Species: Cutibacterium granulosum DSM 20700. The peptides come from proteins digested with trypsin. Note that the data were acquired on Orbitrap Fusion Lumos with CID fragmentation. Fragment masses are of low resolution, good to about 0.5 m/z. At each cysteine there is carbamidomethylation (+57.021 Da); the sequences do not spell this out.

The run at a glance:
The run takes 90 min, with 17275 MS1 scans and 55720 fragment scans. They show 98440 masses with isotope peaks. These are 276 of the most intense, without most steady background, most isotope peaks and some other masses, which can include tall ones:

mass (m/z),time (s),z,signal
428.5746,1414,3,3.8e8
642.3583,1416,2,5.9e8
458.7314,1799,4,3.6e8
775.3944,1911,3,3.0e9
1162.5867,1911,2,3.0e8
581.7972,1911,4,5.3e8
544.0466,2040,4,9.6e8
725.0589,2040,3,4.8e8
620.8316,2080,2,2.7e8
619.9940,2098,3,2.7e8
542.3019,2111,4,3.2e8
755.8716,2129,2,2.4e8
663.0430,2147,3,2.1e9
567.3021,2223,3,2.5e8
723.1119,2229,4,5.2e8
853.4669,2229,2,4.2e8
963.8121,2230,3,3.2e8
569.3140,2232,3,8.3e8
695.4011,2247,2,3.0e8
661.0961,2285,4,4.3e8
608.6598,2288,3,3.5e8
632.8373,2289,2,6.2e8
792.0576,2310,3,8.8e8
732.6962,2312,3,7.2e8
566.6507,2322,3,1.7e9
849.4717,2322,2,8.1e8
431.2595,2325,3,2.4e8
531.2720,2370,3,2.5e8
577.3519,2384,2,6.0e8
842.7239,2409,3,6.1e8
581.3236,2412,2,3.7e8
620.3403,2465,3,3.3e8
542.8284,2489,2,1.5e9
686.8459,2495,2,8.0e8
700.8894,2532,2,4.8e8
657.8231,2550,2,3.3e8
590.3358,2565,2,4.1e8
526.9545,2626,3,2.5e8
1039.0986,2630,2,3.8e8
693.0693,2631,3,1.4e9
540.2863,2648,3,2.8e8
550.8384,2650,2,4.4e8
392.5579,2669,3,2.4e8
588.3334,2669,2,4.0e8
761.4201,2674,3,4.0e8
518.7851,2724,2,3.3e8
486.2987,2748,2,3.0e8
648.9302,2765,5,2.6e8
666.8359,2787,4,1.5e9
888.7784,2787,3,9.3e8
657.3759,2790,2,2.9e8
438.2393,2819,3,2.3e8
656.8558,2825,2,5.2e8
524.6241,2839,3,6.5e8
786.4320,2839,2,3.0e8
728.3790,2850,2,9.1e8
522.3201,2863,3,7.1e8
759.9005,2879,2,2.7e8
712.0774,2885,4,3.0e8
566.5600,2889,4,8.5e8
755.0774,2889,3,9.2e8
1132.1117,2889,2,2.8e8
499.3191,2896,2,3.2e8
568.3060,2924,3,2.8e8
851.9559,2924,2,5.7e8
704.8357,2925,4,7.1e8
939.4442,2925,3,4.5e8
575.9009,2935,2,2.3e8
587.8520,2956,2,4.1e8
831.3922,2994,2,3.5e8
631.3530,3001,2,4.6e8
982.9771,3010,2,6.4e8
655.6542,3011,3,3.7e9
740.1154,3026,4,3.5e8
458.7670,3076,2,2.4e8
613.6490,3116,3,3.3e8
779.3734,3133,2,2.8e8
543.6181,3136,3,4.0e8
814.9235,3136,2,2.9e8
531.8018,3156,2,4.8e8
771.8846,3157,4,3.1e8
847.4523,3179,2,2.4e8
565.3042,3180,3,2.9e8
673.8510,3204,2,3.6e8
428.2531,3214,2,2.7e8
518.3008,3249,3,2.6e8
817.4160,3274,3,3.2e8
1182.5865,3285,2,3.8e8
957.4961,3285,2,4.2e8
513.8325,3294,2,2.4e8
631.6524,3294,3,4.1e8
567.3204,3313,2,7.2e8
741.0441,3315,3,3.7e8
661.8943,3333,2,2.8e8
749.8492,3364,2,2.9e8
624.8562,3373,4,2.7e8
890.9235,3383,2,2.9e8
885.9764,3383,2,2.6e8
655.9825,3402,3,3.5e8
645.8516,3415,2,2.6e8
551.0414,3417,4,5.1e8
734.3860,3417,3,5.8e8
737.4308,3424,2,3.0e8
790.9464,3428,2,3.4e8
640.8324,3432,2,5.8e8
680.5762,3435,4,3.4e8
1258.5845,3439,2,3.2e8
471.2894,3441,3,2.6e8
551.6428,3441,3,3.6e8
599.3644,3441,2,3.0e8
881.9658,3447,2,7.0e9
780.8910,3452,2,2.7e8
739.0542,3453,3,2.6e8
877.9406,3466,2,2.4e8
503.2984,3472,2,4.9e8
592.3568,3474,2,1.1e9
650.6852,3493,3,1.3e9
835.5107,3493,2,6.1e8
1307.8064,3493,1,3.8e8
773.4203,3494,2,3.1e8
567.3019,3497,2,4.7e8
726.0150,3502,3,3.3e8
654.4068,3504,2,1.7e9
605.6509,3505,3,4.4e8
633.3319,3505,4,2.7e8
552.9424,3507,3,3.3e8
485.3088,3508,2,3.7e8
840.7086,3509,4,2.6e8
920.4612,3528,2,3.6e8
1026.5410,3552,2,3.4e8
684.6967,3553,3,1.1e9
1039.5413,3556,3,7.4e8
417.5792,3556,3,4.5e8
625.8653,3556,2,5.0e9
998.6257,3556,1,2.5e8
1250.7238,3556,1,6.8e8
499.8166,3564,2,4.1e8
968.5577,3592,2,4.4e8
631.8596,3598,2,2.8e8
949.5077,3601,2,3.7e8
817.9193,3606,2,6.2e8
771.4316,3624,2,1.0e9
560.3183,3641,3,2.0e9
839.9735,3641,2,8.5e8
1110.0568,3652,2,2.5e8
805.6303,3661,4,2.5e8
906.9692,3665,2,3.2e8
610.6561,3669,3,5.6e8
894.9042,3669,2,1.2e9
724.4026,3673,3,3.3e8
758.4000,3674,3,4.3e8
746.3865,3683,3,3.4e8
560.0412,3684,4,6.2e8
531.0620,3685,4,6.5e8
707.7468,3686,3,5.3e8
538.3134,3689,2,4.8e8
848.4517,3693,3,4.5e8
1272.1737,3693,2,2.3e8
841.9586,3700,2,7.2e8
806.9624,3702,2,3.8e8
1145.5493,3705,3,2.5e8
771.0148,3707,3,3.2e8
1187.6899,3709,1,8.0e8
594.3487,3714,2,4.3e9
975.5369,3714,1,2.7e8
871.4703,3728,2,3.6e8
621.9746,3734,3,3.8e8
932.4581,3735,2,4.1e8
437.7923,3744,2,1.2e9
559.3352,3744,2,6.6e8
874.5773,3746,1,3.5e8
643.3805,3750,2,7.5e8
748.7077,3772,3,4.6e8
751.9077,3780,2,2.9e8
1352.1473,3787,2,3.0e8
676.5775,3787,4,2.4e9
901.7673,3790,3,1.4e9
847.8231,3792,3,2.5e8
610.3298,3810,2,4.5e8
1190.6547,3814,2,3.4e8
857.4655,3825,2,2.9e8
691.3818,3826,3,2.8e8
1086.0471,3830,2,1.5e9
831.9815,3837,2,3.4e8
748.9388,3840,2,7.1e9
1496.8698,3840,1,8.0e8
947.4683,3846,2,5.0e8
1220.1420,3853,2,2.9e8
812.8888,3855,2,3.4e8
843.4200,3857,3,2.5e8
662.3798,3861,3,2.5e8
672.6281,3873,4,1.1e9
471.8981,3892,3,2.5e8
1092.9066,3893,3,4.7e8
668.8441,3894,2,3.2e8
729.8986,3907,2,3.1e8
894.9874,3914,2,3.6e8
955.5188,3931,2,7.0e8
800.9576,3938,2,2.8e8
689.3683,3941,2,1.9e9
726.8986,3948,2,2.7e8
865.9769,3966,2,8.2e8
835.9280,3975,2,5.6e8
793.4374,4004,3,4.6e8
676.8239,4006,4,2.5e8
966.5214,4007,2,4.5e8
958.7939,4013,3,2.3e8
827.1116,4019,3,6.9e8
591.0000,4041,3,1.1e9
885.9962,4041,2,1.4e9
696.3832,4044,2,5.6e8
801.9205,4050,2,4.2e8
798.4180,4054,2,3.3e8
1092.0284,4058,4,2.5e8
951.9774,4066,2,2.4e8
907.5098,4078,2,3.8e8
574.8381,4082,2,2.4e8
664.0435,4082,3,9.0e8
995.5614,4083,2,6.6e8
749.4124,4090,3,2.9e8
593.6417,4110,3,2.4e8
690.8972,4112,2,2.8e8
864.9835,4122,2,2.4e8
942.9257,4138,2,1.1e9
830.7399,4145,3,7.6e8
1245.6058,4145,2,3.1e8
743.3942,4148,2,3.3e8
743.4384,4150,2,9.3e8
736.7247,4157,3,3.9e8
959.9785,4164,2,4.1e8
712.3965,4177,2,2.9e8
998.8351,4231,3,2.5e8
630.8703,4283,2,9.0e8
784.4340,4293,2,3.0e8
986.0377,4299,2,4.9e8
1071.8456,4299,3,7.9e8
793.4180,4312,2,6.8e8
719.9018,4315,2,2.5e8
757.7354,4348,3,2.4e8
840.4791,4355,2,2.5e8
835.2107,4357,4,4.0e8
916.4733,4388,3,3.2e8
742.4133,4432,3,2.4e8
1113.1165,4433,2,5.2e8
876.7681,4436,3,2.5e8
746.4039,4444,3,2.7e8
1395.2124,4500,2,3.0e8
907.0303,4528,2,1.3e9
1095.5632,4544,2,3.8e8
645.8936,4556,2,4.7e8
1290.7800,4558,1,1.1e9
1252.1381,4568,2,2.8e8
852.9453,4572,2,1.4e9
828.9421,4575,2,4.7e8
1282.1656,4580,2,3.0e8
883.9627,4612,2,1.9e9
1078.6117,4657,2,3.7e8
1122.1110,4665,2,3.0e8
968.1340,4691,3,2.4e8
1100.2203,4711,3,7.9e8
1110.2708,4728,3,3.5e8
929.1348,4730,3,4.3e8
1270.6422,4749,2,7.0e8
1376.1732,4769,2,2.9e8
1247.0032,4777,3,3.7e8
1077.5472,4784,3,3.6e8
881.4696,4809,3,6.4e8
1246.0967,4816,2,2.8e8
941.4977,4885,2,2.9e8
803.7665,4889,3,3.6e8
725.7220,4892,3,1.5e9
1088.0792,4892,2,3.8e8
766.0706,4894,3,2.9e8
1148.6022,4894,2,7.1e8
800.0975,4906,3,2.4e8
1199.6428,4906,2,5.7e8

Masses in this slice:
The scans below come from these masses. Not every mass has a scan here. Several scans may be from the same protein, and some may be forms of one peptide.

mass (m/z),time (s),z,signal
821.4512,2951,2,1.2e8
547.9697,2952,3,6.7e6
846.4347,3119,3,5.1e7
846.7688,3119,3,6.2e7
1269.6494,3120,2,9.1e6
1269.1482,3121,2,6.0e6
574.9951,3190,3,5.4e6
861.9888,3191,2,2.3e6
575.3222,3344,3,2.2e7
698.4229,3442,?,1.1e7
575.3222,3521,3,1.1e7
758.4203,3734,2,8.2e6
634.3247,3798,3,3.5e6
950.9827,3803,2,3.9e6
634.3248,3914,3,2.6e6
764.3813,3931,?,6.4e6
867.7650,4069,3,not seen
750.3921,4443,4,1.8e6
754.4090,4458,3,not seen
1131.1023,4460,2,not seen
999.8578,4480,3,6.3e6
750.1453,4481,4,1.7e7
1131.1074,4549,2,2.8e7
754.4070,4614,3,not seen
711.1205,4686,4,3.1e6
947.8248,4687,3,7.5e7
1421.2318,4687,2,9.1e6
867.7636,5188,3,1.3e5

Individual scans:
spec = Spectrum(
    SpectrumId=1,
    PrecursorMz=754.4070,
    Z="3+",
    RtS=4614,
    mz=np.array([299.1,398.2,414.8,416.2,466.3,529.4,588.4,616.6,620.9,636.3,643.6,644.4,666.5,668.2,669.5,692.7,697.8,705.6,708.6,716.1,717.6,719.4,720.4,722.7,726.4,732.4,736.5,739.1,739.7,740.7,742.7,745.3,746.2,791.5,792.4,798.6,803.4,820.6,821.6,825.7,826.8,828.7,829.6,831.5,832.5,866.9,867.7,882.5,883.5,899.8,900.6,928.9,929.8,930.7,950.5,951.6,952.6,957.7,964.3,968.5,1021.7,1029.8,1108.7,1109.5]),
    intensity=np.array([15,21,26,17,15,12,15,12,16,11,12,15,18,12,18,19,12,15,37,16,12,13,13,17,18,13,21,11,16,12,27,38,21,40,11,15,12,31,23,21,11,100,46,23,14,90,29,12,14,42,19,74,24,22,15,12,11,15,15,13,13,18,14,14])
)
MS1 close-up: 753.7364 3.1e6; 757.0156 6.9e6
Ranked matches: {"LEGAFTLVVVSSTEPDTVVAAR": "fairly high"}
Source protein: Glutamine--fructose-6-phosphate aminotransferase [isomerizing] (glmS, A0A9X5R205)
Ions assigned: 416.2 is y4+ | 616.6 is y6+ | 666.5 is y13++ | 708.6 is b14-H2O++ | 716.1 is y14++ | 717.6 is b14++ | 732.4 is b7+ | 828.7 is y8+ | 829.6 is y8+ M+1 | 831.5 is b8+ | 832.5 is b8+ M+1 | 957.7 is y9+ | 1029.8 is b10+

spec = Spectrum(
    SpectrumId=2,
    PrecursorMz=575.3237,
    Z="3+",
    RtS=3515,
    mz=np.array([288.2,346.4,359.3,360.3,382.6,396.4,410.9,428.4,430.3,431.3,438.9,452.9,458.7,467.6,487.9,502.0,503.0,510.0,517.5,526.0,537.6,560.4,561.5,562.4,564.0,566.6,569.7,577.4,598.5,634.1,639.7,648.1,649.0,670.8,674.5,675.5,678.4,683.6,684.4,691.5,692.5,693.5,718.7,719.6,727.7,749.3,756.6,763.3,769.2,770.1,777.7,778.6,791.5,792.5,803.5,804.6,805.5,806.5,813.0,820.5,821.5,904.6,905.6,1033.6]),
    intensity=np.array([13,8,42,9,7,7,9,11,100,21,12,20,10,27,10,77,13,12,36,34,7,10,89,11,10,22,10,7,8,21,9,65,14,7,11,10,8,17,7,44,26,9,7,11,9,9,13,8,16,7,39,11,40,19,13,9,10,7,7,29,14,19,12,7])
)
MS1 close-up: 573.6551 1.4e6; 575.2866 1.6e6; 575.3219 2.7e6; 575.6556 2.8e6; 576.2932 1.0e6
Ranked matches: {"VAVVHN(deam)GIIENFAALR": "fairly high"}
Source protein: Glutamine--fructose-6-phosphate aminotransferase [isomerizing] (glmS, A0A9X5R205)
Ions assigned: 288.2 is y2+ | 346.4 is y6++ | 359.3 is y3+ | 360.3 is y3+ M+1 | 396.4 is b8++ | 410.9 is y7++ | 430.3 is y4+ | 431.3 is y4+ M+1 | 452.9 is b9++ or y12+++ | 467.6 is y8++ | 517.5 is b10++ | 560.4 is y5-NH3+ | 577.4 is y5+ | 648.1 is b12++ | 674.5 is b13-H2O++ or y6-NH3+ | 683.6 is b13++ | 691.5 is y6+ | 692.5 is y6+ M+1 | 777.7 is y14++ | 791.5 is b8+ | 792.5 is b8+ M+1 | 803.5 is y7-NH3+ | 813.0 is y15++ | 820.5 is y7+ | 821.5 is y7+ M+1 | 904.6 is b9+ | 905.6 is b9+ M+1 | 1033.6 is b10+

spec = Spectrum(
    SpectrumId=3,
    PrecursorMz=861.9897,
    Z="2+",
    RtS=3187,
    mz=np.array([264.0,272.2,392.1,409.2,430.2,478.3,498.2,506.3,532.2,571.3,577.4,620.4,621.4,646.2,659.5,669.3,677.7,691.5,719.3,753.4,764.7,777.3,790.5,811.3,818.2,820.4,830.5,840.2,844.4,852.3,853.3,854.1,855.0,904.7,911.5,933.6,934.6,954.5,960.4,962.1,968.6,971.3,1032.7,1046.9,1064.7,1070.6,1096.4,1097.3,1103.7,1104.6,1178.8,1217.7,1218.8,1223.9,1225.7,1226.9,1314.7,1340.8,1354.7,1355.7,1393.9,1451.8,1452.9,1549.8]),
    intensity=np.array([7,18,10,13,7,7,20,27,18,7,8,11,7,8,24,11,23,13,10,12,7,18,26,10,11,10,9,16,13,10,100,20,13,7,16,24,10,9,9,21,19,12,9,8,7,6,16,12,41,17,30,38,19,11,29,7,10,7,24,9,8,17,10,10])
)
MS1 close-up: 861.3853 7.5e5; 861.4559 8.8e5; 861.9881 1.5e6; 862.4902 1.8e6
Against scan 2, the neutral mass is about 0.98 Da lighter. Recurring here: scan 2's y4+, y5+, y6+ and y7+.
Ranked matches: {"VAVVHNGIIENFAALR": "high"}
Source protein: Glutamine--fructose-6-phosphate aminotransferase [isomerizing] (glmS, A0A9X5R205)
Ions assigned: 430.2 is y4+ | 478.3 is a5+ | 506.3 is b5+ | 577.4 is y5+ | 620.4 is b6+ | 659.5 is b7-H2O+ | 691.5 is y6+ | 790.5 is b8+ | 820.4 is y7+ | 853.3 is precursor-H2O++ | 933.6 is y8+ | 934.6 is y8+ M+1 | 1032.7 is b10+ | 1103.7 is y10+ | 1104.6 is y10+ M+1 | 1217.7 is y11+ | 1218.8 is y11+ M+1 | 1354.7 is y12+ | 1355.7 is y12+ M+1

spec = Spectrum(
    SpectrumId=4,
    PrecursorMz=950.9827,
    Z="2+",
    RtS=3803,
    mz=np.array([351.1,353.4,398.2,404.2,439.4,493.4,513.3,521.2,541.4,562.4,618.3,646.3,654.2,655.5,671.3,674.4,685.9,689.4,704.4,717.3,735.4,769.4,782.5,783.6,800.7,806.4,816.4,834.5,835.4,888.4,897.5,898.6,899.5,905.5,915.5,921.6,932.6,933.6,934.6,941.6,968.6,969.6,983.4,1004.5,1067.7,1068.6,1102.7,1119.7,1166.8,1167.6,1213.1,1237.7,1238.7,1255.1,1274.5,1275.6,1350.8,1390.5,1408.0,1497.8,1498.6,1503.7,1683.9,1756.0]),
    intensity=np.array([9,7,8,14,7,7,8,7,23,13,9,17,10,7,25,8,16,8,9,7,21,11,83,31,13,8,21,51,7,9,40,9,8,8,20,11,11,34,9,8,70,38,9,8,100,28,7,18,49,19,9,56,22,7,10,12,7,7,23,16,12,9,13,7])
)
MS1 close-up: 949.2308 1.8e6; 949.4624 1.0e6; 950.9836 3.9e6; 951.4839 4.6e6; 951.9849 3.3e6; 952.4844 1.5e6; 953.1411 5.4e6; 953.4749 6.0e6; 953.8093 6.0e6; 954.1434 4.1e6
Ranked matches: {"GYDSAGLAVVADGALHWAK": "high"}
Source protein: Glutamine--fructose-6-phosphate aminotransferase [isomerizing] (glmS, A0A9X5R205)
Ions assigned: 404.2 is y3+ | 541.4 is y4+ | 646.3 is b7-H2O+ | 704.4 is y14++ | 717.3 is b8-H2O+ | 735.4 is b8+ | 782.5 is y7+ | 783.6 is y7+ M+1 | 816.4 is b9-H2O+ | 834.5 is b9+ | 835.4 is b9+ M+1 | 897.5 is y8+ | 898.6 is y8+ M+1 | 905.5 is a10+ | 915.5 is b10-H2O+ | 933.6 is b10+ | 934.6 is b10+ M+1 | 968.6 is y9+ | 969.6 is y9+ M+1 | 1004.5 is b11+ | 1067.7 is y10+ | 1068.6 is y10+ M+1 | 1102.7 is b12-NH3+ | 1119.7 is b12+ | 1166.8 is y11+ | 1167.6 is y11+ M+1 | 1237.7 is y12+ | 1238.7 is y12+ M+1 | 1350.8 is y13+ | 1408.0 is y14+ | 1497.8 is b16+ | 1498.6 is b16+ M+1 | 1683.9 is b17+

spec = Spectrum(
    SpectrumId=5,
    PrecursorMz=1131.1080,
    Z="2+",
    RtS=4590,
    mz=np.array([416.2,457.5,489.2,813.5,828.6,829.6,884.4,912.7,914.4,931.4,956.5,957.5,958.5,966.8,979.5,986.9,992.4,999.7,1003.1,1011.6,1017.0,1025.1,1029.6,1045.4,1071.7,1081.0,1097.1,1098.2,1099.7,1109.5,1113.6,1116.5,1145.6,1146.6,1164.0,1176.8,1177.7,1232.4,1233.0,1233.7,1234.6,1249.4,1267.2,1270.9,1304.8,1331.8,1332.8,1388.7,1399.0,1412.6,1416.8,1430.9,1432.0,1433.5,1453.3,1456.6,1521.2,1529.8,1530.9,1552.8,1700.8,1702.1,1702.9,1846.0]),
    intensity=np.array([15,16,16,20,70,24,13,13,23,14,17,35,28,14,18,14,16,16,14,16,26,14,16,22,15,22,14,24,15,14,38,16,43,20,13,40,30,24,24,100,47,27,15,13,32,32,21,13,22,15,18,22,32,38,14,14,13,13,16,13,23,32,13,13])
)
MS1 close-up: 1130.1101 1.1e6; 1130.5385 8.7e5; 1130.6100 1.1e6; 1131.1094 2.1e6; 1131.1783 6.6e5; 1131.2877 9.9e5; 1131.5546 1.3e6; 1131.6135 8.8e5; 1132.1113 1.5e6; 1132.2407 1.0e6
The same neutral mass as scan 1, at another charge and at about the same time. Shared peaks include that scan's b10+, y4+, y8+ and y9+.
Ranked matches: {"LEGAFTLVVVSSTEPDTVVAAR": "fairly high"}
Source protein: Glutamine--fructose-6-phosphate aminotransferase [isomerizing] (glmS, A0A9X5R205)
Ions assigned: 416.2 is y4+ | 813.5 is b8-H2O+ | 828.6 is y8+ | 829.6 is y8+ M+1 | 912.7 is b9-H2O+ | 957.5 is y9+ | 1011.6 is b10-H2O+ | 1029.6 is b10+ | 1145.6 is y11+ | 1146.6 is y11+ M+1 | 1233.0 is y12+ | 1304.8 is b13+ | 1331.8 is y13+ | 1332.8 is y13+ M+1 | 1430.9 is y14+ | 1529.8 is y15+ | 1530.9 is b15+ | 1846.0 is b18+

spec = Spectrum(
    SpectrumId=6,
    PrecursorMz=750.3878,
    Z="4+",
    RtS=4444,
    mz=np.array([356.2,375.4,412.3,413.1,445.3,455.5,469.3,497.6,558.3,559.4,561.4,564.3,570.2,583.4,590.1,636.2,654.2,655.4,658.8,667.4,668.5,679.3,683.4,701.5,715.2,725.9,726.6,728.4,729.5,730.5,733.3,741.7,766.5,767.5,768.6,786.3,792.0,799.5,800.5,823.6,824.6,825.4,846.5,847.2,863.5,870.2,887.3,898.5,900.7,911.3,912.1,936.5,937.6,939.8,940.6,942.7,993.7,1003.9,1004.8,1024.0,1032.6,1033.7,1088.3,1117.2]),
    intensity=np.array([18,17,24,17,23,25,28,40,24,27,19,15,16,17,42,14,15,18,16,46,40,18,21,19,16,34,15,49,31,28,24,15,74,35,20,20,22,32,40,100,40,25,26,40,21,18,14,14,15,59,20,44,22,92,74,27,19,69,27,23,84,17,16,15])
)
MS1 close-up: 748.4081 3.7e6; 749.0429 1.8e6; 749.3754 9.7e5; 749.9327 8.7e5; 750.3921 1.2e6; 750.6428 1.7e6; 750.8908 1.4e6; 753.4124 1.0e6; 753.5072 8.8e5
Ranked matches: {"RNSPLVVGLGQGEN(deam)FLASDVAAFIEHTR": "fairly high"}
Source protein: Glutamine--fructose-6-phosphate aminotransferase [isomerizing] (glmS, A0A9X5R205)
Ions assigned: 412.3 is b8++ | 497.6 is b10++ | 561.4 is b11++ | 590.1 is b12++ | 655.4 is y5+ | 667.4 is b6+ | 766.5 is b7+ | 767.5 is b7+ M+1 | 823.6 is b8+ | 824.6 is b8+ M+1 | 846.5 is y15++ | 911.3 is y16++ | 936.5 is b9+ | 937.6 is b9+ M+1 | 939.8 is y17++ | 993.7 is b10+ | 1003.9 is y18++ | 1117.2 is y21++

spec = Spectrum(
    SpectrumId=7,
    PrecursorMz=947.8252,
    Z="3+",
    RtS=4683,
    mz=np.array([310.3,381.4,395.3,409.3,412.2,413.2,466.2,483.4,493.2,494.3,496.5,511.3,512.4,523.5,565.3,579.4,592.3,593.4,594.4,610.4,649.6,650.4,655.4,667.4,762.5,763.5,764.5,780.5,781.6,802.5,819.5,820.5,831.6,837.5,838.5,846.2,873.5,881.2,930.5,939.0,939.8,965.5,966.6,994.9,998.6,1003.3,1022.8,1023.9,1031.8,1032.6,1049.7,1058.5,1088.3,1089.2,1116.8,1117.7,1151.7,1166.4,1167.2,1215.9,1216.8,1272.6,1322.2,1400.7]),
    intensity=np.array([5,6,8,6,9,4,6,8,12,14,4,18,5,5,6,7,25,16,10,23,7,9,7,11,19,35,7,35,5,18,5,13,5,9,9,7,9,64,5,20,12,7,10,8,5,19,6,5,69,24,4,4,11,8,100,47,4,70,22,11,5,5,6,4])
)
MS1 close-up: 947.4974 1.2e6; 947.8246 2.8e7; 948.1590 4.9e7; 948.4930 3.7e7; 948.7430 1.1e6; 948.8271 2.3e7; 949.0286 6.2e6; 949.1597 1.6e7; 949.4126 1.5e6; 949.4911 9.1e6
Against scan 6, this peptide measures about 157.07 Da lighter. The peaks in common include that scan's y5+, y15++ and y21++.
Ranked matches: {"NSPLVVGLGQGENFLASDVAAFIEHTR": "high"}
Source protein: Glutamine--fructose-6-phosphate aminotransferase [isomerizing] (glmS, A0A9X5R205)
Ions assigned: 395.3 is b4-NH3+ or y3-H2O+ | 412.2 is b4+ | 494.3 is b5-NH3+ | 511.3 is b5+ | 512.4 is b5+ M+1 | 592.3 is b6-H2O+ | 610.4 is b6+ | 650.4 is b7-NH3+ | 655.4 is y5+ | 667.4 is b7+ | 762.5 is b8-H2O+ | 763.5 is b15++ | 780.5 is b8+ | 781.6 is b8+ M+1 | 802.5 is y6+ | 819.5 is b9-H2O+ | 820.5 is b9-NH3+ | 837.5 is b9+ | 846.2 is y15++ | 873.5 is y7+ | 881.2 is y25+++ | 939.0 is y17++ | 965.5 is b10+ | 1003.3 is y18++ | 1031.8 is y19++ | 1088.3 is y20++ | 1116.8 is y21++ | 1151.7 is b12+ | 1166.4 is y22++ | 1215.9 is y23++

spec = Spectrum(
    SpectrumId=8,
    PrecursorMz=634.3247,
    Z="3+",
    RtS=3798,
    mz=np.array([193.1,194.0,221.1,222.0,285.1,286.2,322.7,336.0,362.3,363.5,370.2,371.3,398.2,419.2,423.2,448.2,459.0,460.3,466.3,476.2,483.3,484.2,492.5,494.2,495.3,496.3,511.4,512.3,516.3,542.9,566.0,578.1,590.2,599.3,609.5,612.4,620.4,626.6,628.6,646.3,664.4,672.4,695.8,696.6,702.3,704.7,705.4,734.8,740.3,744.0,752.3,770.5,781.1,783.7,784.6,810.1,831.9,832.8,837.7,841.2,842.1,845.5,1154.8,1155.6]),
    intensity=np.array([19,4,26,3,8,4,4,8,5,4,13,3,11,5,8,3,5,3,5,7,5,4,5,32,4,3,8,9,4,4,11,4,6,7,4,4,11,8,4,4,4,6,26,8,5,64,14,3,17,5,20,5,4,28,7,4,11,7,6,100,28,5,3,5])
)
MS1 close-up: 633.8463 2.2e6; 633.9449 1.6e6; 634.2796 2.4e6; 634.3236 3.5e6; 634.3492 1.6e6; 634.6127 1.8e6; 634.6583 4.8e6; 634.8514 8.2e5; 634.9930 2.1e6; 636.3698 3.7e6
Ranked matches: {"GYDSAGLAVVADGALHWAK": "fairly high"}
Source protein: Glutamine--fructose-6-phosphate aminotransferase [isomerizing] (glmS, A0A9X5R205)
Ions assigned: 193.1 is a2+ | 221.1 is b2+ | 336.0 is b3+ | 423.2 is b4+ | 494.2 is b5+ | 495.3 is b5+ M+1 | 646.3 is b7-H2O+ | 664.4 is b7+ | 695.8 is y14-H2O++ or y14-NH3++ | 704.7 is y14++ | 740.3 is y15++ or b16-H2O++ | 783.7 is y16++ | 831.9 is y17-H2O++ | 841.2 is y17++

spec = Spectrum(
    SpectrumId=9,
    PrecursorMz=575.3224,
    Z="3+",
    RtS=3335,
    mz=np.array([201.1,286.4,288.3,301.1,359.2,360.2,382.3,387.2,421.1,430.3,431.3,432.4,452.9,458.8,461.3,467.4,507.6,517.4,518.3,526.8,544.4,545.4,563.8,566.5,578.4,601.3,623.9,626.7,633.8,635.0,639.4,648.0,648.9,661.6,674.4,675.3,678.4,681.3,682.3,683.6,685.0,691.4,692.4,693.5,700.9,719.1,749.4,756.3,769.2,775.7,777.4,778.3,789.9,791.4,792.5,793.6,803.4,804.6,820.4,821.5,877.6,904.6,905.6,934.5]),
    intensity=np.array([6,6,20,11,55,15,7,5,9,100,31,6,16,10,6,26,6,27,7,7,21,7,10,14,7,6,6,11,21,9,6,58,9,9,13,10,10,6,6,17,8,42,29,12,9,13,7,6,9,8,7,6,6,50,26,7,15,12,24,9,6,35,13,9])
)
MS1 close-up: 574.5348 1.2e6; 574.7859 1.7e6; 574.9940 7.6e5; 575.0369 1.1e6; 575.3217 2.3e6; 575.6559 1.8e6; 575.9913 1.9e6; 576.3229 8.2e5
The same precursor as scan 2, but 3 min earlier. Shared peaks include scan 2's b13++, y2+, y3+, y4+, y6+, y7+, y8++ and y14++.
Ranked matches: {"VAVVHN(deam)GIIENFAALR": "medium"}
Source protein: Glutamine--fructose-6-phosphate aminotransferase [isomerizing] (glmS, A0A9X5R205), if the peptide is right
Ions assigned: 288.3 is y2+ | 359.2 is y3+ | 360.2 is y3+ M+1 | 387.2 is b8-H2O++ | 430.3 is y4+ | 431.3 is y4+ M+1 | 452.9 is b9++ or y12+++ | 467.4 is y8++ | 517.4 is b10++ | 648.0 is b12++ | 674.4 is y6-NH3+ or b13-H2O++ | 678.4 is b7+ or y12++ | 683.6 is b13++ | 691.4 is y6+ | 719.1 is b14++ or y13-H2O++ | 775.7 is b15++ | 777.4 is y14++ | 791.4 is b8+ | 792.5 is b8+ M+1 | 803.4 is y7-NH3+ | 820.4 is y7+ | 821.5 is y7+ M+1 | 904.6 is b9+ | 905.6 is b9+ M+1

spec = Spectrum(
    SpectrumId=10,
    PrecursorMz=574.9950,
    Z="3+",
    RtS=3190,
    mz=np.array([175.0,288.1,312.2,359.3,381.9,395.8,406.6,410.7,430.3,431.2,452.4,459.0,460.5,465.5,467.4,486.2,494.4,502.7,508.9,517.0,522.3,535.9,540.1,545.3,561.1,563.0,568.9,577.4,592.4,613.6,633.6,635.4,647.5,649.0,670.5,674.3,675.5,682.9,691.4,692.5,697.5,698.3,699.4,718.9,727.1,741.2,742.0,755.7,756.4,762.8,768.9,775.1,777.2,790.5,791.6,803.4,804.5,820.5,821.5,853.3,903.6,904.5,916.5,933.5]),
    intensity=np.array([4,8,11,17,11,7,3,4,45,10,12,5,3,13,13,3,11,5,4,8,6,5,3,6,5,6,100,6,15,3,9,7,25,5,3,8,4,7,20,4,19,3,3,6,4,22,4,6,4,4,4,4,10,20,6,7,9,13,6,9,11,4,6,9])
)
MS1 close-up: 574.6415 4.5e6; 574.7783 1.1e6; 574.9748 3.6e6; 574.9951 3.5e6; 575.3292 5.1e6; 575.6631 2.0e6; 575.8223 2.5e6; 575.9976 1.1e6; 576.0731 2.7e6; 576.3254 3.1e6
Same neutral mass as scan 3, at another charge and at about the same time. The peaks in common include that scan's b8+, y4+, y5+, y6+, y7+ and y8+.
Ranked matches: {"VAVVHNGIIENFAALR": "high"}
Source protein: Glutamine--fructose-6-phosphate aminotransferase [isomerizing] (glmS, A0A9X5R205)
Ions assigned: 288.1 is y2+ | 359.3 is y3+ | 395.8 is b8++ | 410.7 is y7++ | 430.3 is y4+ | 431.2 is y4+ M+1 | 452.4 is b9++ or y12+++ | 467.4 is y8++ | 517.0 is b10++ | 568.9 is precursor-H2O+++ | 577.4 is y5+ | 592.4 is a6+ | 647.5 is b12++ | 682.9 is b13++ | 691.4 is y6+ | 692.5 is y6+ M+1 | 775.1 is b15++ | 777.2 is y14++ | 790.5 is b8+ | 791.6 is b8+ M+1 | 820.5 is y7+ | 821.5 is y7+ M+1 | 903.6 is b9+ | 904.5 is b9+ M+1 | 916.5 is y8-NH3+ | 933.5 is y8+

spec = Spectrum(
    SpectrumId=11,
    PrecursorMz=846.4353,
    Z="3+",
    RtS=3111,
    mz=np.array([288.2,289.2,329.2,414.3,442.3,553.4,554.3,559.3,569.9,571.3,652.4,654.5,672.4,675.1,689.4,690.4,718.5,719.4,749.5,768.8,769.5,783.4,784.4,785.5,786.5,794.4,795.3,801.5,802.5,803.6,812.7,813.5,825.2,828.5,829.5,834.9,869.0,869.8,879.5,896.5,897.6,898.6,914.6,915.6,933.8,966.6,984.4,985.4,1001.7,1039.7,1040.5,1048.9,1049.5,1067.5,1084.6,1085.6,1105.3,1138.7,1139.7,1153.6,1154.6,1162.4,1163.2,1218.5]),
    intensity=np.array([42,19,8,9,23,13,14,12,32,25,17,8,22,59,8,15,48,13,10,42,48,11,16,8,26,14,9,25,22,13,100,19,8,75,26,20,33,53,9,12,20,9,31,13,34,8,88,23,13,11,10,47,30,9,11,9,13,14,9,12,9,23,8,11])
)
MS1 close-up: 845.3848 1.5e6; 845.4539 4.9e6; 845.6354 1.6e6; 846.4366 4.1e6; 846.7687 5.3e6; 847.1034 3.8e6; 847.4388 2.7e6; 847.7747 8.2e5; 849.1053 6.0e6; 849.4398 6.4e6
Ranked matches: {"LTNLETELSTSPLPESGQGIGHTR": "high"}
Source protein: Glutamine--fructose-6-phosphate aminotransferase [isomerizing] (glmS, A0A9X5R205)
Ions assigned: 329.2 is b3+ | 414.3 is a4+ | 442.3 is b4+ | 553.4 is b5-H2O+ | 554.3 is b5-NH3+ | 569.9 is y11++ | 571.3 is b5+ | 654.5 is b6-H2O+ | 672.4 is b6+ | 675.1 is y13++ | 718.5 is y14++ | 768.8 is y15++ | 783.4 is b7-H2O+ | 784.4 is b7-NH3+ | 785.5 is b7-NH3+ M+1 | 801.5 is b7+ | 812.7 is y16++ | 869.0 is y17++ | 896.5 is b8-H2O+ | 897.6 is b8-NH3+ | 898.6 is b8-NH3+ M+1 | 914.6 is b8+ | 915.6 is b8+ M+1 | 933.8 is y18++ | 984.4 is y19++ | 1001.7 is b9+ | 1048.9 is y20++ | 1084.6 is b10-H2O+ | 1085.6 is b10-H2O+ M+1 | 1105.3 is y21++ | 1138.7 is y11+ | 1139.7 is y11+ M+1 | 1162.4 is y22++

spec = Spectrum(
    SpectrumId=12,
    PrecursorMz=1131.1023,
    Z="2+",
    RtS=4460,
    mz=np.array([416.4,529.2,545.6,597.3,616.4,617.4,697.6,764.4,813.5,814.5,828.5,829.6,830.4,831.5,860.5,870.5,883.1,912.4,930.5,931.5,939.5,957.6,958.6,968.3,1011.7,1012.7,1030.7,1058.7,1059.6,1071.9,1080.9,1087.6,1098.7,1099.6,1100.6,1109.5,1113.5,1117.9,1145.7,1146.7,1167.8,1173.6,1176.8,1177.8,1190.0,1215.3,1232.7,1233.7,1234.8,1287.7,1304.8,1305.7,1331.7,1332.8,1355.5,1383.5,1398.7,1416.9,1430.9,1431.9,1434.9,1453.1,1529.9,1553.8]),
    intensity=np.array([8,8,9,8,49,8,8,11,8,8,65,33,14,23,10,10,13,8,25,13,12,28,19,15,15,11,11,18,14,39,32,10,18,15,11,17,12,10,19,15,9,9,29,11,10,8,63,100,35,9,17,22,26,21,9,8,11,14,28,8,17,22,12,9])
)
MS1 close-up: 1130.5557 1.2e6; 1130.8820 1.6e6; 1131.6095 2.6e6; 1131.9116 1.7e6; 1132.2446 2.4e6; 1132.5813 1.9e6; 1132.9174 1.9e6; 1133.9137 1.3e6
The same neutral mass as scan 1, at another charge, but 3 min earlier. Shared peaks include that scan's b8+, y4+, y6+, y8+ and y9+.
Ranked matches: {"LEGAFTLVVVSSTEPDTVVAAR": "fairly high"}
Source protein: Glutamine--fructose-6-phosphate aminotransferase [isomerizing] (glmS, A0A9X5R205)
Ions assigned: 416.4 is y4+ | 616.4 is y6+ | 617.4 is y6+ M+1 | 813.5 is b8-H2O+ | 828.5 is y8+ | 829.6 is y8+ M+1 | 831.5 is b8+ | 930.5 is b9+ | 931.5 is b9+ M+1 | 957.6 is y9+ | 958.6 is y9+ M+1 | 1058.7 is y10+ | 1059.6 is y10+ M+1 | 1098.7 is b11-H2O+ | 1099.6 is b11-H2O+ M+1 | 1145.7 is y11+ | 1146.7 is y11+ M+1 | 1232.7 is y12+ | 1304.8 is b13+ | 1331.7 is y13+ | 1332.8 is y13+ M+1 | 1430.9 is y14+ | 1431.9 is y14+ M+1 | 1529.9 is y15+

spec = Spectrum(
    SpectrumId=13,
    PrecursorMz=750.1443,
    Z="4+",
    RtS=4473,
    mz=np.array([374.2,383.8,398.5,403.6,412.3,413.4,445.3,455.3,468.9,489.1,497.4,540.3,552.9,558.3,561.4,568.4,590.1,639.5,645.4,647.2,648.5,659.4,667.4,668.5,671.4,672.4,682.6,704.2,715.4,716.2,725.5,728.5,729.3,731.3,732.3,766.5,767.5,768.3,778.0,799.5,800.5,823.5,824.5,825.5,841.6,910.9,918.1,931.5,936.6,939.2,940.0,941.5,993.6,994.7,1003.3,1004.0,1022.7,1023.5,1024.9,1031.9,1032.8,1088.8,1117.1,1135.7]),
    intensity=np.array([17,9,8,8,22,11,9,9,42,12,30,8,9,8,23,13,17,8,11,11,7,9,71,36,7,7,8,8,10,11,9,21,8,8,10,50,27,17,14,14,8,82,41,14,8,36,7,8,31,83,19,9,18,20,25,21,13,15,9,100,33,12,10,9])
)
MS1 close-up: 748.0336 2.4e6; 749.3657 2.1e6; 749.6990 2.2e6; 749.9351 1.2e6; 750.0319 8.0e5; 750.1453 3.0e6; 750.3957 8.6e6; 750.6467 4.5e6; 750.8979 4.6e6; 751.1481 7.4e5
Against scan 6, the neutral mass is about 0.97 Da lighter. Shared peaks include scan 6's b8+, b8++, b9+, b10+, b10++, b11++, b12++ and y16++.
Ranked matches: {"RNSPLVVGLGQGENFLASDVAAFIEHTR": "fairly high"}
Source protein: Glutamine--fructose-6-phosphate aminotransferase [isomerizing] (glmS, A0A9X5R205)
Ions assigned: 383.8 is b7++ | 412.3 is b8++ | 455.3 is b4+ | 468.9 is b9++ | 497.4 is b10++ | 540.3 is a5+ | 561.4 is b11++ | 568.4 is b5+ | 590.1 is b12++ | 667.4 is b6+ | 668.5 is b6+ M+1 | 715.4 is y13++ | 766.5 is b7+ | 767.5 is b7+ M+1 | 823.5 is b8+ | 824.5 is b8+ M+1 | 841.6 is b16++ | 910.9 is y16++ | 936.6 is b9+ | 939.2 is y17++ | 993.6 is b10+ | 1003.3 is y18++ | 1031.9 is y19++

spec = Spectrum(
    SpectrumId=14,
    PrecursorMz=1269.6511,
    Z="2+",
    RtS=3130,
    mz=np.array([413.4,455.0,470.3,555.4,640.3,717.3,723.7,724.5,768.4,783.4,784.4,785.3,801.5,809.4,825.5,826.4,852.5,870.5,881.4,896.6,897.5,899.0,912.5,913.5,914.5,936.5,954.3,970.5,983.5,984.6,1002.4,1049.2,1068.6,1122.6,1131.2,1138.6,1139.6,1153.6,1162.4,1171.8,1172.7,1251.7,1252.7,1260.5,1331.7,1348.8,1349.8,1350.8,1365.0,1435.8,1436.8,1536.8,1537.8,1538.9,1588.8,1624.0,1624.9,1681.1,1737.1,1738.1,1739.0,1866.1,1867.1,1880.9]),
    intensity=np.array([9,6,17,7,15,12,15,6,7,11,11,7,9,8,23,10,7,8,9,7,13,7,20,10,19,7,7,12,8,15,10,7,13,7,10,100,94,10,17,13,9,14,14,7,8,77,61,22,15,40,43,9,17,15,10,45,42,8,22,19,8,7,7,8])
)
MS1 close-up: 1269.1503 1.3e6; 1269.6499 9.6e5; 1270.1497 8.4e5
Ranked matches: {"LTNLETELSTSPLPESGQGIGHTR selected as M+1": "fairly high", "LTNLETELSTSPLPESGQ(deam)GIGHTR": "very low"}
Source protein: Glutamine--fructose-6-phosphate aminotransferase [isomerizing] (glmS, A0A9X5R205)
Ions assigned (first sequence): 413.4 is y3+ | 470.3 is y4+ | 640.3 is y6+ | 768.4 is y7+ | 783.4 is b7-H2O+ | 784.4 is b7-NH3+ | 785.3 is b7-NH3+ M+1 | 801.5 is b7+ | 825.5 is y8+ | 826.4 is y8+ M+1 | 896.6 is b8-H2O+ | 897.5 is b8-NH3+ | 912.5 is y9+ | 913.5 is y9+ M+1 | 914.5 is b8+ | 983.5 is b9-H2O+ | 984.6 is b9-NH3+ | 1122.6 is b22-H2O++ | 1138.6 is y11+ | 1162.4 is y22++ | 1251.7 is y12+ | 1331.7 is y13-NH3+ | 1348.8 is y13+ | 1349.8 is y13+ M+1 | 1435.8 is y14+ | 1436.8 is y14+ M+1 | 1536.8 is y15+ | 1624.0 is y16+ | 1624.9 is y16+ M+1 | 1737.1 is y17+ | 1738.1 is y17+ M+1 | 1866.1 is y18+ | 1867.1 is y18+ M+1 | 1880.9 is b18-NH3+

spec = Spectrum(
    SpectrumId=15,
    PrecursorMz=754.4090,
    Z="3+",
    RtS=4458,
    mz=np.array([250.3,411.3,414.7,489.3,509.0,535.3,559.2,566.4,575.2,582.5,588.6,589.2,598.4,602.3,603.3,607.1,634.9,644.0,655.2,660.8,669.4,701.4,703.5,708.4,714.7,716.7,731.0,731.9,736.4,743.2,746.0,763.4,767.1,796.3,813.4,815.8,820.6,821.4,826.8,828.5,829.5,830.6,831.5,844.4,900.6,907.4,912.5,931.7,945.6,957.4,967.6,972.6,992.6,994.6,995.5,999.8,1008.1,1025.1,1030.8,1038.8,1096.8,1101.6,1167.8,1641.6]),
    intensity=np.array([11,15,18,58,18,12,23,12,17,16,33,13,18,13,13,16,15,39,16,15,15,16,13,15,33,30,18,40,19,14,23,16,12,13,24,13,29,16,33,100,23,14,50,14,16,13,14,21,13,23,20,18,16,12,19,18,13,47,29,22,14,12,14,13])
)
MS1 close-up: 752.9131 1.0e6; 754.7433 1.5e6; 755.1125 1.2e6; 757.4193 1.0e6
Same precursor as scan 1, but 3 min earlier. Shared peaks include scan 1's b8+, y8+ and y9+.
Ranked matches: {"LEGAFTLVVVSSTEPDTVVAAR": "fairly high"}
Source protein: Glutamine--fructose-6-phosphate aminotransferase [isomerizing] (glmS, A0A9X5R205)
Ions assigned: 414.7 is y8++ | 559.2 is b11++ | 598.4 is y6-H2O+ | 602.3 is b12++ | 644.0 is b13-H2O++ | 708.4 is b14-H2O++ | 828.5 is y8+ | 829.5 is y8+ M+1 | 831.5 is b8+ | 912.5 is b9-H2O+ | 957.4 is y9+ | 999.8 is b20-H2O++

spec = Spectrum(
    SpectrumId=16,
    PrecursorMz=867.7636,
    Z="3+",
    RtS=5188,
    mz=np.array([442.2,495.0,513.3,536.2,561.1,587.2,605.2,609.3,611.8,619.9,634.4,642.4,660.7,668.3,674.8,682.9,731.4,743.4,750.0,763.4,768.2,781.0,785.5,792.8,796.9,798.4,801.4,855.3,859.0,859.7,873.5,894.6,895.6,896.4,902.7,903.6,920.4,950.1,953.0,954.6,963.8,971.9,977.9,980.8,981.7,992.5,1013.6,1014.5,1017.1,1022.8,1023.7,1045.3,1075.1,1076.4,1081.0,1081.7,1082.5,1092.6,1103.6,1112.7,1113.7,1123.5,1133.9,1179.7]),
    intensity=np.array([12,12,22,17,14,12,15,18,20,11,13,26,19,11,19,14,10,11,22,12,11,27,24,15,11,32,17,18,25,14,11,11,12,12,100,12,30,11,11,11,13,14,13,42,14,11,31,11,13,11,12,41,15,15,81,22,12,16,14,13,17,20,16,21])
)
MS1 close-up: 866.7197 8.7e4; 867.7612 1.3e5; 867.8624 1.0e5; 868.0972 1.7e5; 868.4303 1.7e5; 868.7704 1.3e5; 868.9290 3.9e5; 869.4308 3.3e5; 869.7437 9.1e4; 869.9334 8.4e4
Ranked matches: {"AELQAEGVSFASDTDTEVAAHLIAR": "fairly high"}
Source protein: Glutamine--fructose-6-phosphate aminotransferase [isomerizing] (glmS, A0A9X5R205)
Ions assigned: 442.2 is b4+ | 513.3 is b5+ | 609.3 is y5+ | 642.4 is b6+ | 750.0 is y14++ | 785.5 is y15++ | 798.4 is b8+ | 859.0 is y16++ | 902.7 is y17++ | 980.8 is y19++ | 1045.3 is y20++ | 1081.0 is y21++ | 1103.6 is b11+

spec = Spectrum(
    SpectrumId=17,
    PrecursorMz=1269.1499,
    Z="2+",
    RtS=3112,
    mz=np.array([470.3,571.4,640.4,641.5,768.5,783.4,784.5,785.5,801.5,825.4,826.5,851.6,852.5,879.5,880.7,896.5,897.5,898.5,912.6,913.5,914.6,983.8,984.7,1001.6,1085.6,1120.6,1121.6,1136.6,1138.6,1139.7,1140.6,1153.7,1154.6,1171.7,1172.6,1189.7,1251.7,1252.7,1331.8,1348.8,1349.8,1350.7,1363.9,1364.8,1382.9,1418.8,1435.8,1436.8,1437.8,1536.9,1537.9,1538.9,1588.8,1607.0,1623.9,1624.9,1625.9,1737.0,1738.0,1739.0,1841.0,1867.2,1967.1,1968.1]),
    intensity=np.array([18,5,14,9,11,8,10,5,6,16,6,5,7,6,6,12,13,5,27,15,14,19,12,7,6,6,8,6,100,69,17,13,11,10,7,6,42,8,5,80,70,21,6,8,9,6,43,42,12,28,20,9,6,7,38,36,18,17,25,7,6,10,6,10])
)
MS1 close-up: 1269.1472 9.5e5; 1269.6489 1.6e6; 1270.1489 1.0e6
Same neutral mass as scan 11, in a different charge state and at about the same time. Shared peaks include scan 11's b5+, b7+, b8+, b9+ and y11+.
Ranked matches: {"LTNLETELSTSPLPESGQGIGHTR": "high"}
Source protein: Glutamine--fructose-6-phosphate aminotransferase [isomerizing] (glmS, A0A9X5R205)
Ions assigned: 470.3 is y4+ | 571.4 is b5+ | 640.4 is y6+ | 768.5 is y7+ | 783.4 is b7-H2O+ | 784.5 is b7-NH3+ | 785.5 is b7-NH3+ M+1 | 801.5 is b7+ | 825.4 is y8+ | 826.5 is y8+ M+1 | 896.5 is b8-H2O+ | 897.5 is b8-NH3+ | 898.5 is b8-NH3+ M+1 | 912.6 is y9+ | 913.5 is y9+ M+1 | 914.6 is b8+ | 1001.6 is b9+ | 1085.6 is b10-NH3+ | 1120.6 is y11-H2O+ | 1121.6 is y11-NH3+ | 1138.6 is y11+ | 1139.7 is y11+ M+1 | 1171.7 is b11-H2O+ | 1189.7 is b11+ | 1251.7 is y12+ | 1252.7 is y12+ M+1 | 1331.8 is y13-NH3+ | 1348.8 is y13+ | 1349.8 is y13+ M+1 | 1382.9 is b13-NH3+ | 1418.8 is y14-NH3+ | 1435.8 is y14+ | 1436.8 is y14+ M+1 | 1536.9 is y15+ | 1537.9 is y15+ M+1 | 1607.0 is y16-NH3+ | 1623.9 is y16+ | 1624.9 is y16+ M+1 | 1625.9 is b15+ | 1737.0 is y17+ | 1967.1 is y19+

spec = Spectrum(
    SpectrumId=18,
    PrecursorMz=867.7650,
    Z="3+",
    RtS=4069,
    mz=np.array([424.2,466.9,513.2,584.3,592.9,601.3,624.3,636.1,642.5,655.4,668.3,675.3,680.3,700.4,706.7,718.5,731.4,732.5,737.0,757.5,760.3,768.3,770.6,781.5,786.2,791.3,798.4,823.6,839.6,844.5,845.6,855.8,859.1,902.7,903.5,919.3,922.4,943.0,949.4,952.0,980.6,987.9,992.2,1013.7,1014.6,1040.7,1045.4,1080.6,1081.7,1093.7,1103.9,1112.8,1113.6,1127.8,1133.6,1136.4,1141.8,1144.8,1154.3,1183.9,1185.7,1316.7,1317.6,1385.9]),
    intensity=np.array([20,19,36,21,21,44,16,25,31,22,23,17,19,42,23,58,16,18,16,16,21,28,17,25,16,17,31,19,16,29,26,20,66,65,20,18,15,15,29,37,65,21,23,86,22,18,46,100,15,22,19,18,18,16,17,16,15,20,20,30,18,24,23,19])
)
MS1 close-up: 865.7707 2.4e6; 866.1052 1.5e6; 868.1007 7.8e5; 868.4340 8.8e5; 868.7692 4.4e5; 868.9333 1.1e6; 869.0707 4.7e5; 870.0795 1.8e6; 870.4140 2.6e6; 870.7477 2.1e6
Same precursor as scan 16, but 19 min earlier. Recurring here: that scan's b5+, b6+, b8+, y16++, y17++, y19++ and y20++.
Ranked matches: {"AELQAEGVSFASDTDTEVAAHLIAR": "fairly high"}
Source protein: Glutamine--fructose-6-phosphate aminotransferase [isomerizing] (glmS, A0A9X5R205)
Ions assigned: 424.2 is b4-H2O+ | 513.2 is b5+ | 624.3 is b6-H2O+ | 642.5 is b6+ | 680.3 is y6+ | 706.7 is y13++ | 781.5 is b8-NH3+ | 798.4 is b8+ | 859.1 is y16++ | 902.7 is y17++ | 952.0 is y18++ | 980.6 is y19++ | 1045.4 is y20++ | 1080.6 is y10+ | 1081.7 is y10+ M+1 | 1144.8 is y22++

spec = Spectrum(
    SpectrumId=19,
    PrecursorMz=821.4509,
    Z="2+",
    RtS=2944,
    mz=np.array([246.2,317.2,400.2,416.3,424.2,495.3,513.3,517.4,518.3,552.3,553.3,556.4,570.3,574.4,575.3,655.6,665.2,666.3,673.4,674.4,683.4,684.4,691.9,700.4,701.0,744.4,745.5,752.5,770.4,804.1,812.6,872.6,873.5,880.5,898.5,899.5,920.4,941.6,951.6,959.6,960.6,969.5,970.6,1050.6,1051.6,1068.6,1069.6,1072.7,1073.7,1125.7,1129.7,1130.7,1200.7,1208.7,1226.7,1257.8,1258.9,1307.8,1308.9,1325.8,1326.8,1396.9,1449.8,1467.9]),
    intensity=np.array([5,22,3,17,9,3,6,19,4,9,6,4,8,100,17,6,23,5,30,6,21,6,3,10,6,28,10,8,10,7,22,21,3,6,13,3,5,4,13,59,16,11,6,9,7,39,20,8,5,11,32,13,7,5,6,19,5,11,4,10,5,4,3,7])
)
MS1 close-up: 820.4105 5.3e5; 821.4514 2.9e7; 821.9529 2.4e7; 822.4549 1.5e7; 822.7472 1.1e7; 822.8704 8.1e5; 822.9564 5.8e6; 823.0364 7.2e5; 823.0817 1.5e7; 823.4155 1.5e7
Ranked matches: {"EIAAGAGLSQAVGTVAAR": "high"}
Source protein: Glutamine--fructose-6-phosphate aminotransferase [isomerizing] (glmS, A0A9X5R205)
Ions assigned: 246.2 is y2+ | 317.2 is y3+ | 416.3 is y4+ | 424.2 is b5-H2O+ | 495.3 is b6-H2O+ | 513.3 is b6+ | 517.4 is y5+ | 518.3 is y5+ M+1 | 552.3 is b7-H2O+ | 570.3 is b7+ | 574.4 is y6+ | 575.3 is y6+ M+1 | 665.2 is y15++ or b8-H2O+ | 673.4 is y7+ | 674.4 is y7+ M+1 | 683.4 is b8+ | 684.4 is b8+ M+1 | 700.4 is y16++ | 744.4 is y8+ | 745.5 is y8+ M+1 | 752.5 is b9-H2O+ | 770.4 is b9+ | 812.6 is precursor-H2O++ | 872.6 is y9+ | 873.5 is y9+ M+1 | 880.5 is b10-H2O+ | 898.5 is b10+ | 899.5 is b10+ M+1 | 959.6 is y10+ | 960.6 is y10+ M+1 | 969.5 is b11+ | 970.6 is b11+ M+1 | 1050.6 is b12-H2O+ | 1068.6 is b12+ | 1069.6 is b12+ M+1 | 1072.7 is y11+ | 1073.7 is y11+ M+1 | 1125.7 is b13+ | 1129.7 is y12+ | 1130.7 is y12+ M+1 | 1200.7 is y13+ | 1208.7 is b14-H2O+ | 1226.7 is b14+ | 1257.8 is y14+ | 1258.9 is y14+ M+1 | 1307.8 is b15-H2O+ | 1308.9 is b15-H2O+ M+1 | 1325.8 is b15+ | 1326.8 is b15+ M+1 | 1396.9 is b16+ | 1449.8 is b17-H2O+ | 1467.9 is b17+

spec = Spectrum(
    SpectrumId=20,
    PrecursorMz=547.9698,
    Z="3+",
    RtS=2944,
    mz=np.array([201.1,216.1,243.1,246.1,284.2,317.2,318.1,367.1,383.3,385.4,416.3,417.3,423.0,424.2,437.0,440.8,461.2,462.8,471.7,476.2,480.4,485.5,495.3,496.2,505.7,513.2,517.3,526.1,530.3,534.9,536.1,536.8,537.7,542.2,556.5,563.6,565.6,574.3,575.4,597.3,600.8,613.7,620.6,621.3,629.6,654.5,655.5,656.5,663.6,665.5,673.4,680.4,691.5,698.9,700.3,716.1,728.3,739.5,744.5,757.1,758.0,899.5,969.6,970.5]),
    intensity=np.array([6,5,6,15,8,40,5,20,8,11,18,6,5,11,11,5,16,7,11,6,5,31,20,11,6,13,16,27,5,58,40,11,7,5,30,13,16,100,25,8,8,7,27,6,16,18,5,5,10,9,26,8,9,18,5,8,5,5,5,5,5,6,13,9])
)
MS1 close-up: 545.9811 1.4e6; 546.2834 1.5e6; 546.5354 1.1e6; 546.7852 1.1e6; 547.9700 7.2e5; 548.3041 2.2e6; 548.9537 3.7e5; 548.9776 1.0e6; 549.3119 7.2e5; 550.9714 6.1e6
Same neutral mass as scan 19, in a different charge state and at about the same time. Recurring here: scan 19's b11+, y2+, y3+, y4+, y5+, y6+, y7+ and y8+.
Ranked matches: {"EIAAGAGLSQAVGTVAAR": "high"}
Source protein: Glutamine--fructose-6-phosphate aminotransferase [isomerizing] (glmS, A0A9X5R205)
Ions assigned: 243.1 is b2+ | 246.1 is y2+ | 317.2 is y3+ | 367.1 is b4-H2O+ | 416.3 is y4+ | 417.3 is y4+ M+1 | 424.2 is b5-H2O+ | 437.0 is y9++ | 440.8 is b10-H2O++ | 476.2 is b11-H2O++ | 480.4 is y10++ | 485.5 is b11++ | 495.3 is b6-H2O+ | 513.2 is b6+ | 517.3 is y5+ | 534.9 is b12++ | 536.8 is y11++ | 556.5 is y12-H2O++ | 563.6 is b13++ | 565.6 is y12++ | 574.3 is y6+ | 575.4 is y6+ M+1 | 600.8 is y13++ | 613.7 is b14++ | 629.6 is y14++ | 654.5 is b15-H2O++ | 663.6 is b15++ | 673.4 is y7+ | 691.5 is y16-H2O++ | 698.9 is b16++ | 744.5 is y8+ | 757.1 is y17++ | 969.6 is b11+ | 970.5 is b11+ M+1

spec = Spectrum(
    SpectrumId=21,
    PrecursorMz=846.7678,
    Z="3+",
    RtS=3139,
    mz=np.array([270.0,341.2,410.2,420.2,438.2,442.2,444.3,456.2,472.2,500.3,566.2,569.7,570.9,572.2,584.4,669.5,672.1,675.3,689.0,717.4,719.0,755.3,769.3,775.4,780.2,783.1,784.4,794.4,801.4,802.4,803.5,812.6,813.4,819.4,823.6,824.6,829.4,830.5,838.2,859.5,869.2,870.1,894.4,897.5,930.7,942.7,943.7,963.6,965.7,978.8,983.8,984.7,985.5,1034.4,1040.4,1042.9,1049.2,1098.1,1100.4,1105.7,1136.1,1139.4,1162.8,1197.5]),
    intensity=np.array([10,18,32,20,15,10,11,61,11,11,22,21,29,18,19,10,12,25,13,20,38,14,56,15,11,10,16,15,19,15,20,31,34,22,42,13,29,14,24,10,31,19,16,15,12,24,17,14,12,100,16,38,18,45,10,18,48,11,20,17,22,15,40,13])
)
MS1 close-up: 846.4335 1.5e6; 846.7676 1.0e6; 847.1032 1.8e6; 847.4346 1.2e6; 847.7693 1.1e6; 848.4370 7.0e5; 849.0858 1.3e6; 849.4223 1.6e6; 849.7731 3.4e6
Relative to scan 11, this peptide measures about 1.00 Da heavier. Recurring here: scan 11's b7+, y13++, y14++, y17++, y19++, y20++, y21++ and y22++.
Ranked matches: {"LTNLETELSTSPLPESGQ(deam)GIGHTR": "fairly high"}
Source protein: Glutamine--fructose-6-phosphate aminotransferase [isomerizing] (glmS, A0A9X5R205)
Ions assigned: 442.2 is b4+ | 675.3 is y13++ | 719.0 is y14++ | 769.3 is y7+ | 784.4 is b7-NH3+ | 801.4 is b7+ | 869.2 is y17++ | 897.5 is b8-NH3+ | 978.8 is b19++ | 984.7 is y19++ | 1049.2 is y20++ | 1105.7 is y21++ | 1139.4 is y11+ | 1162.8 is y22++

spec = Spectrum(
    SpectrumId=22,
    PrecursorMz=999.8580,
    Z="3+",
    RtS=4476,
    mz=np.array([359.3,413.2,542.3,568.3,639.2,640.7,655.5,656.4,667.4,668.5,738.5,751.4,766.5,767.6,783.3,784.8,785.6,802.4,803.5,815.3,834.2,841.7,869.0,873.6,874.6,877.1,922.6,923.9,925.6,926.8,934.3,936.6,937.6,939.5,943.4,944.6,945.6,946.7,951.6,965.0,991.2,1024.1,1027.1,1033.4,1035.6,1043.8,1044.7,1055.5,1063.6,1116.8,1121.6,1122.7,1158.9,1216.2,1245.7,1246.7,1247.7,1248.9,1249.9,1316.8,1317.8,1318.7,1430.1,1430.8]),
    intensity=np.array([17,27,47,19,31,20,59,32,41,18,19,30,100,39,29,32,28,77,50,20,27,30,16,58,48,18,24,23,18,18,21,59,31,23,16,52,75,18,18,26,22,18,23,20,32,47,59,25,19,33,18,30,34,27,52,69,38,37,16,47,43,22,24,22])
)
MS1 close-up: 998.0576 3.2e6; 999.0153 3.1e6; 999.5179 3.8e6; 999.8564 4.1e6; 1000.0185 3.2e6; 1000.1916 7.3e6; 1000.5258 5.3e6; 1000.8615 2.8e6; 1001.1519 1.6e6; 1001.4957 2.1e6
The same neutral mass as scan 13, in a different charge state and at about the same time. The peaks in common include scan 13's b5+, b6+, b7+, b9+ and b16++.
Ranked matches: {"RNSPLVVGLGQGENFLASDVAAFIEHTR": "high"}
Source protein: Glutamine--fructose-6-phosphate aminotransferase [isomerizing] (glmS, A0A9X5R205)
Ions assigned: 413.2 is y3+ | 542.3 is y4+ | 568.3 is b5+ | 655.5 is y5+ | 656.4 is y5+ M+1 | 667.4 is b6+ | 668.5 is b6+ M+1 | 738.5 is a7+ | 766.5 is b7+ | 767.6 is b7+ M+1 | 784.8 is b15++ | 802.4 is y6+ | 803.5 is y6+ M+1 | 841.7 is b16++ | 873.6 is y7+ | 877.1 is b17++ | 936.6 is b9+ | 937.6 is b9+ M+1 | 944.6 is y8+ | 1043.8 is y9+ | 1116.8 is y21++ | 1158.9 is y10+ | 1245.7 is y11+ | 1316.8 is y12+ | 1317.8 is y12+ M+1

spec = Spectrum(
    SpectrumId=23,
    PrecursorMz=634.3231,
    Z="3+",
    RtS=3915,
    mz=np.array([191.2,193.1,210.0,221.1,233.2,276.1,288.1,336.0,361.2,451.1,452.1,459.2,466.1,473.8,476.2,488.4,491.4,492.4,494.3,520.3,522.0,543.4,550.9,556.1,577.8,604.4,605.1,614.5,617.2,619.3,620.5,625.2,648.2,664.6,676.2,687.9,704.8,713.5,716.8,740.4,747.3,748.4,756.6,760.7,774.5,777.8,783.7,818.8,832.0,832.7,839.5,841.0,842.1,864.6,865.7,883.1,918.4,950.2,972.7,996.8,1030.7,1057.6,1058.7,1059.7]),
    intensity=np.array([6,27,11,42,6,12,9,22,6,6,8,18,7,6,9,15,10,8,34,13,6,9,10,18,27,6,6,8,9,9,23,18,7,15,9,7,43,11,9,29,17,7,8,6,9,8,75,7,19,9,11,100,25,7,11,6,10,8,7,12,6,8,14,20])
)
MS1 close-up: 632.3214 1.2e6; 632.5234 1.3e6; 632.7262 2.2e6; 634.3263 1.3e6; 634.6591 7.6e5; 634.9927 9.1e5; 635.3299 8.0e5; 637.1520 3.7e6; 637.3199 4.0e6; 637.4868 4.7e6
The same precursor as scan 8, but 2 min later. Shared peaks include that scan's b2+, b3+, b5+, y14++, y16++ and y17++.
Ranked matches: {"GYDSAGLAVVADGALHWAK": "fairly high"}
Source protein: Glutamine--fructose-6-phosphate aminotransferase [isomerizing] (glmS, A0A9X5R205)
Ions assigned: 193.1 is a2+ | 221.1 is b2+ | 336.0 is b3+ | 451.1 is y13+++ | 494.3 is b5+ | 619.3 is y12++ | 676.2 is y13++ | 704.8 is y14++ | 740.4 is y15++ or b16-H2O++ | 783.7 is y16++ | 841.0 is y17++

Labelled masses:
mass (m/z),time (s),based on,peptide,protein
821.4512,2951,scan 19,EIAAGAGLSQAVGTVAAR,glmS
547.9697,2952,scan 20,EIAAGAGLSQAVGTVAAR,glmS
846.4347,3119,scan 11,LTNLETELSTSPLPESGQGIGHTR,glmS
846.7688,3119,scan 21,LTNLETELSTSPLPESGQ(deam)GIGHTR,glmS
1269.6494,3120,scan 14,LTNLETELSTSPLPESGQGIGHTR selected as M+1,glmS
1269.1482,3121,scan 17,LTNLETELSTSPLPESGQGIGHTR,glmS
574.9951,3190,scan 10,VAVVHNGIIENFAALR,glmS
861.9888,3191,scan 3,VAVVHNGIIENFAALR,glmS
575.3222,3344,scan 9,VAVVHN(deam)GIIENFAALR (uncertain),"glmS, if the peptide is right"
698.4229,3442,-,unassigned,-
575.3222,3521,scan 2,VAVVHN(deam)GIIENFAALR,glmS
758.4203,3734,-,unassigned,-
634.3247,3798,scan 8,GYDSAGLAVVADGALHWAK,glmS
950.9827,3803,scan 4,GYDSAGLAVVADGALHWAK,glmS
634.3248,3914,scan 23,GYDSAGLAVVADGALHWAK,glmS
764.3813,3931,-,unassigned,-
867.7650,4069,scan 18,AELQAEGVSFASDTDTEVAAHLIAR,glmS
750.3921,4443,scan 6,RNSPLVVGLGQGEN(deam)FLASDVAAFIEHTR,glmS
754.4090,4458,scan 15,LEGAFTLVVVSSTEPDTVVAAR,glmS
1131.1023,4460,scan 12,LEGAFTLVVVSSTEPDTVVAAR,glmS
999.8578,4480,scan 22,RNSPLVVGLGQGENFLASDVAAFIEHTR,glmS
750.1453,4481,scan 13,RNSPLVVGLGQGENFLASDVAAFIEHTR,glmS
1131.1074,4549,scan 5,LEGAFTLVVVSSTEPDTVVAAR,glmS
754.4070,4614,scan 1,LEGAFTLVVVSSTEPDTVVAAR,glmS
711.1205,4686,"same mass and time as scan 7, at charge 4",NSPLVVGLGQGENFLASDVAAFIEHTR,glmS
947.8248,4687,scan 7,NSPLVVGLGQGENFLASDVAAFIEHTR,glmS
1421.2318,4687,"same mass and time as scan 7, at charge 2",NSPLVVGLGQGENFLASDVAAFIEHTR,glmS
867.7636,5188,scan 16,AELQAEGVSFASDTDTEVAAHLIAR,glmS

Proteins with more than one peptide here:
- Scans 1, 2, 3, 4, 5, 6, 7, 8, 10, 11, 12, 13, 14, 15, 16, 17, 18, 19, 20, 21, 22 and 23: 8 peptides of Glutamine--fructose-6-phosphate aminotransferase [isomerizing] (glmS, A0A9X5R205). These scans cover residues 28-46, 51-74 and 96-204 of its 615 residues. Scan 9 may belong here too.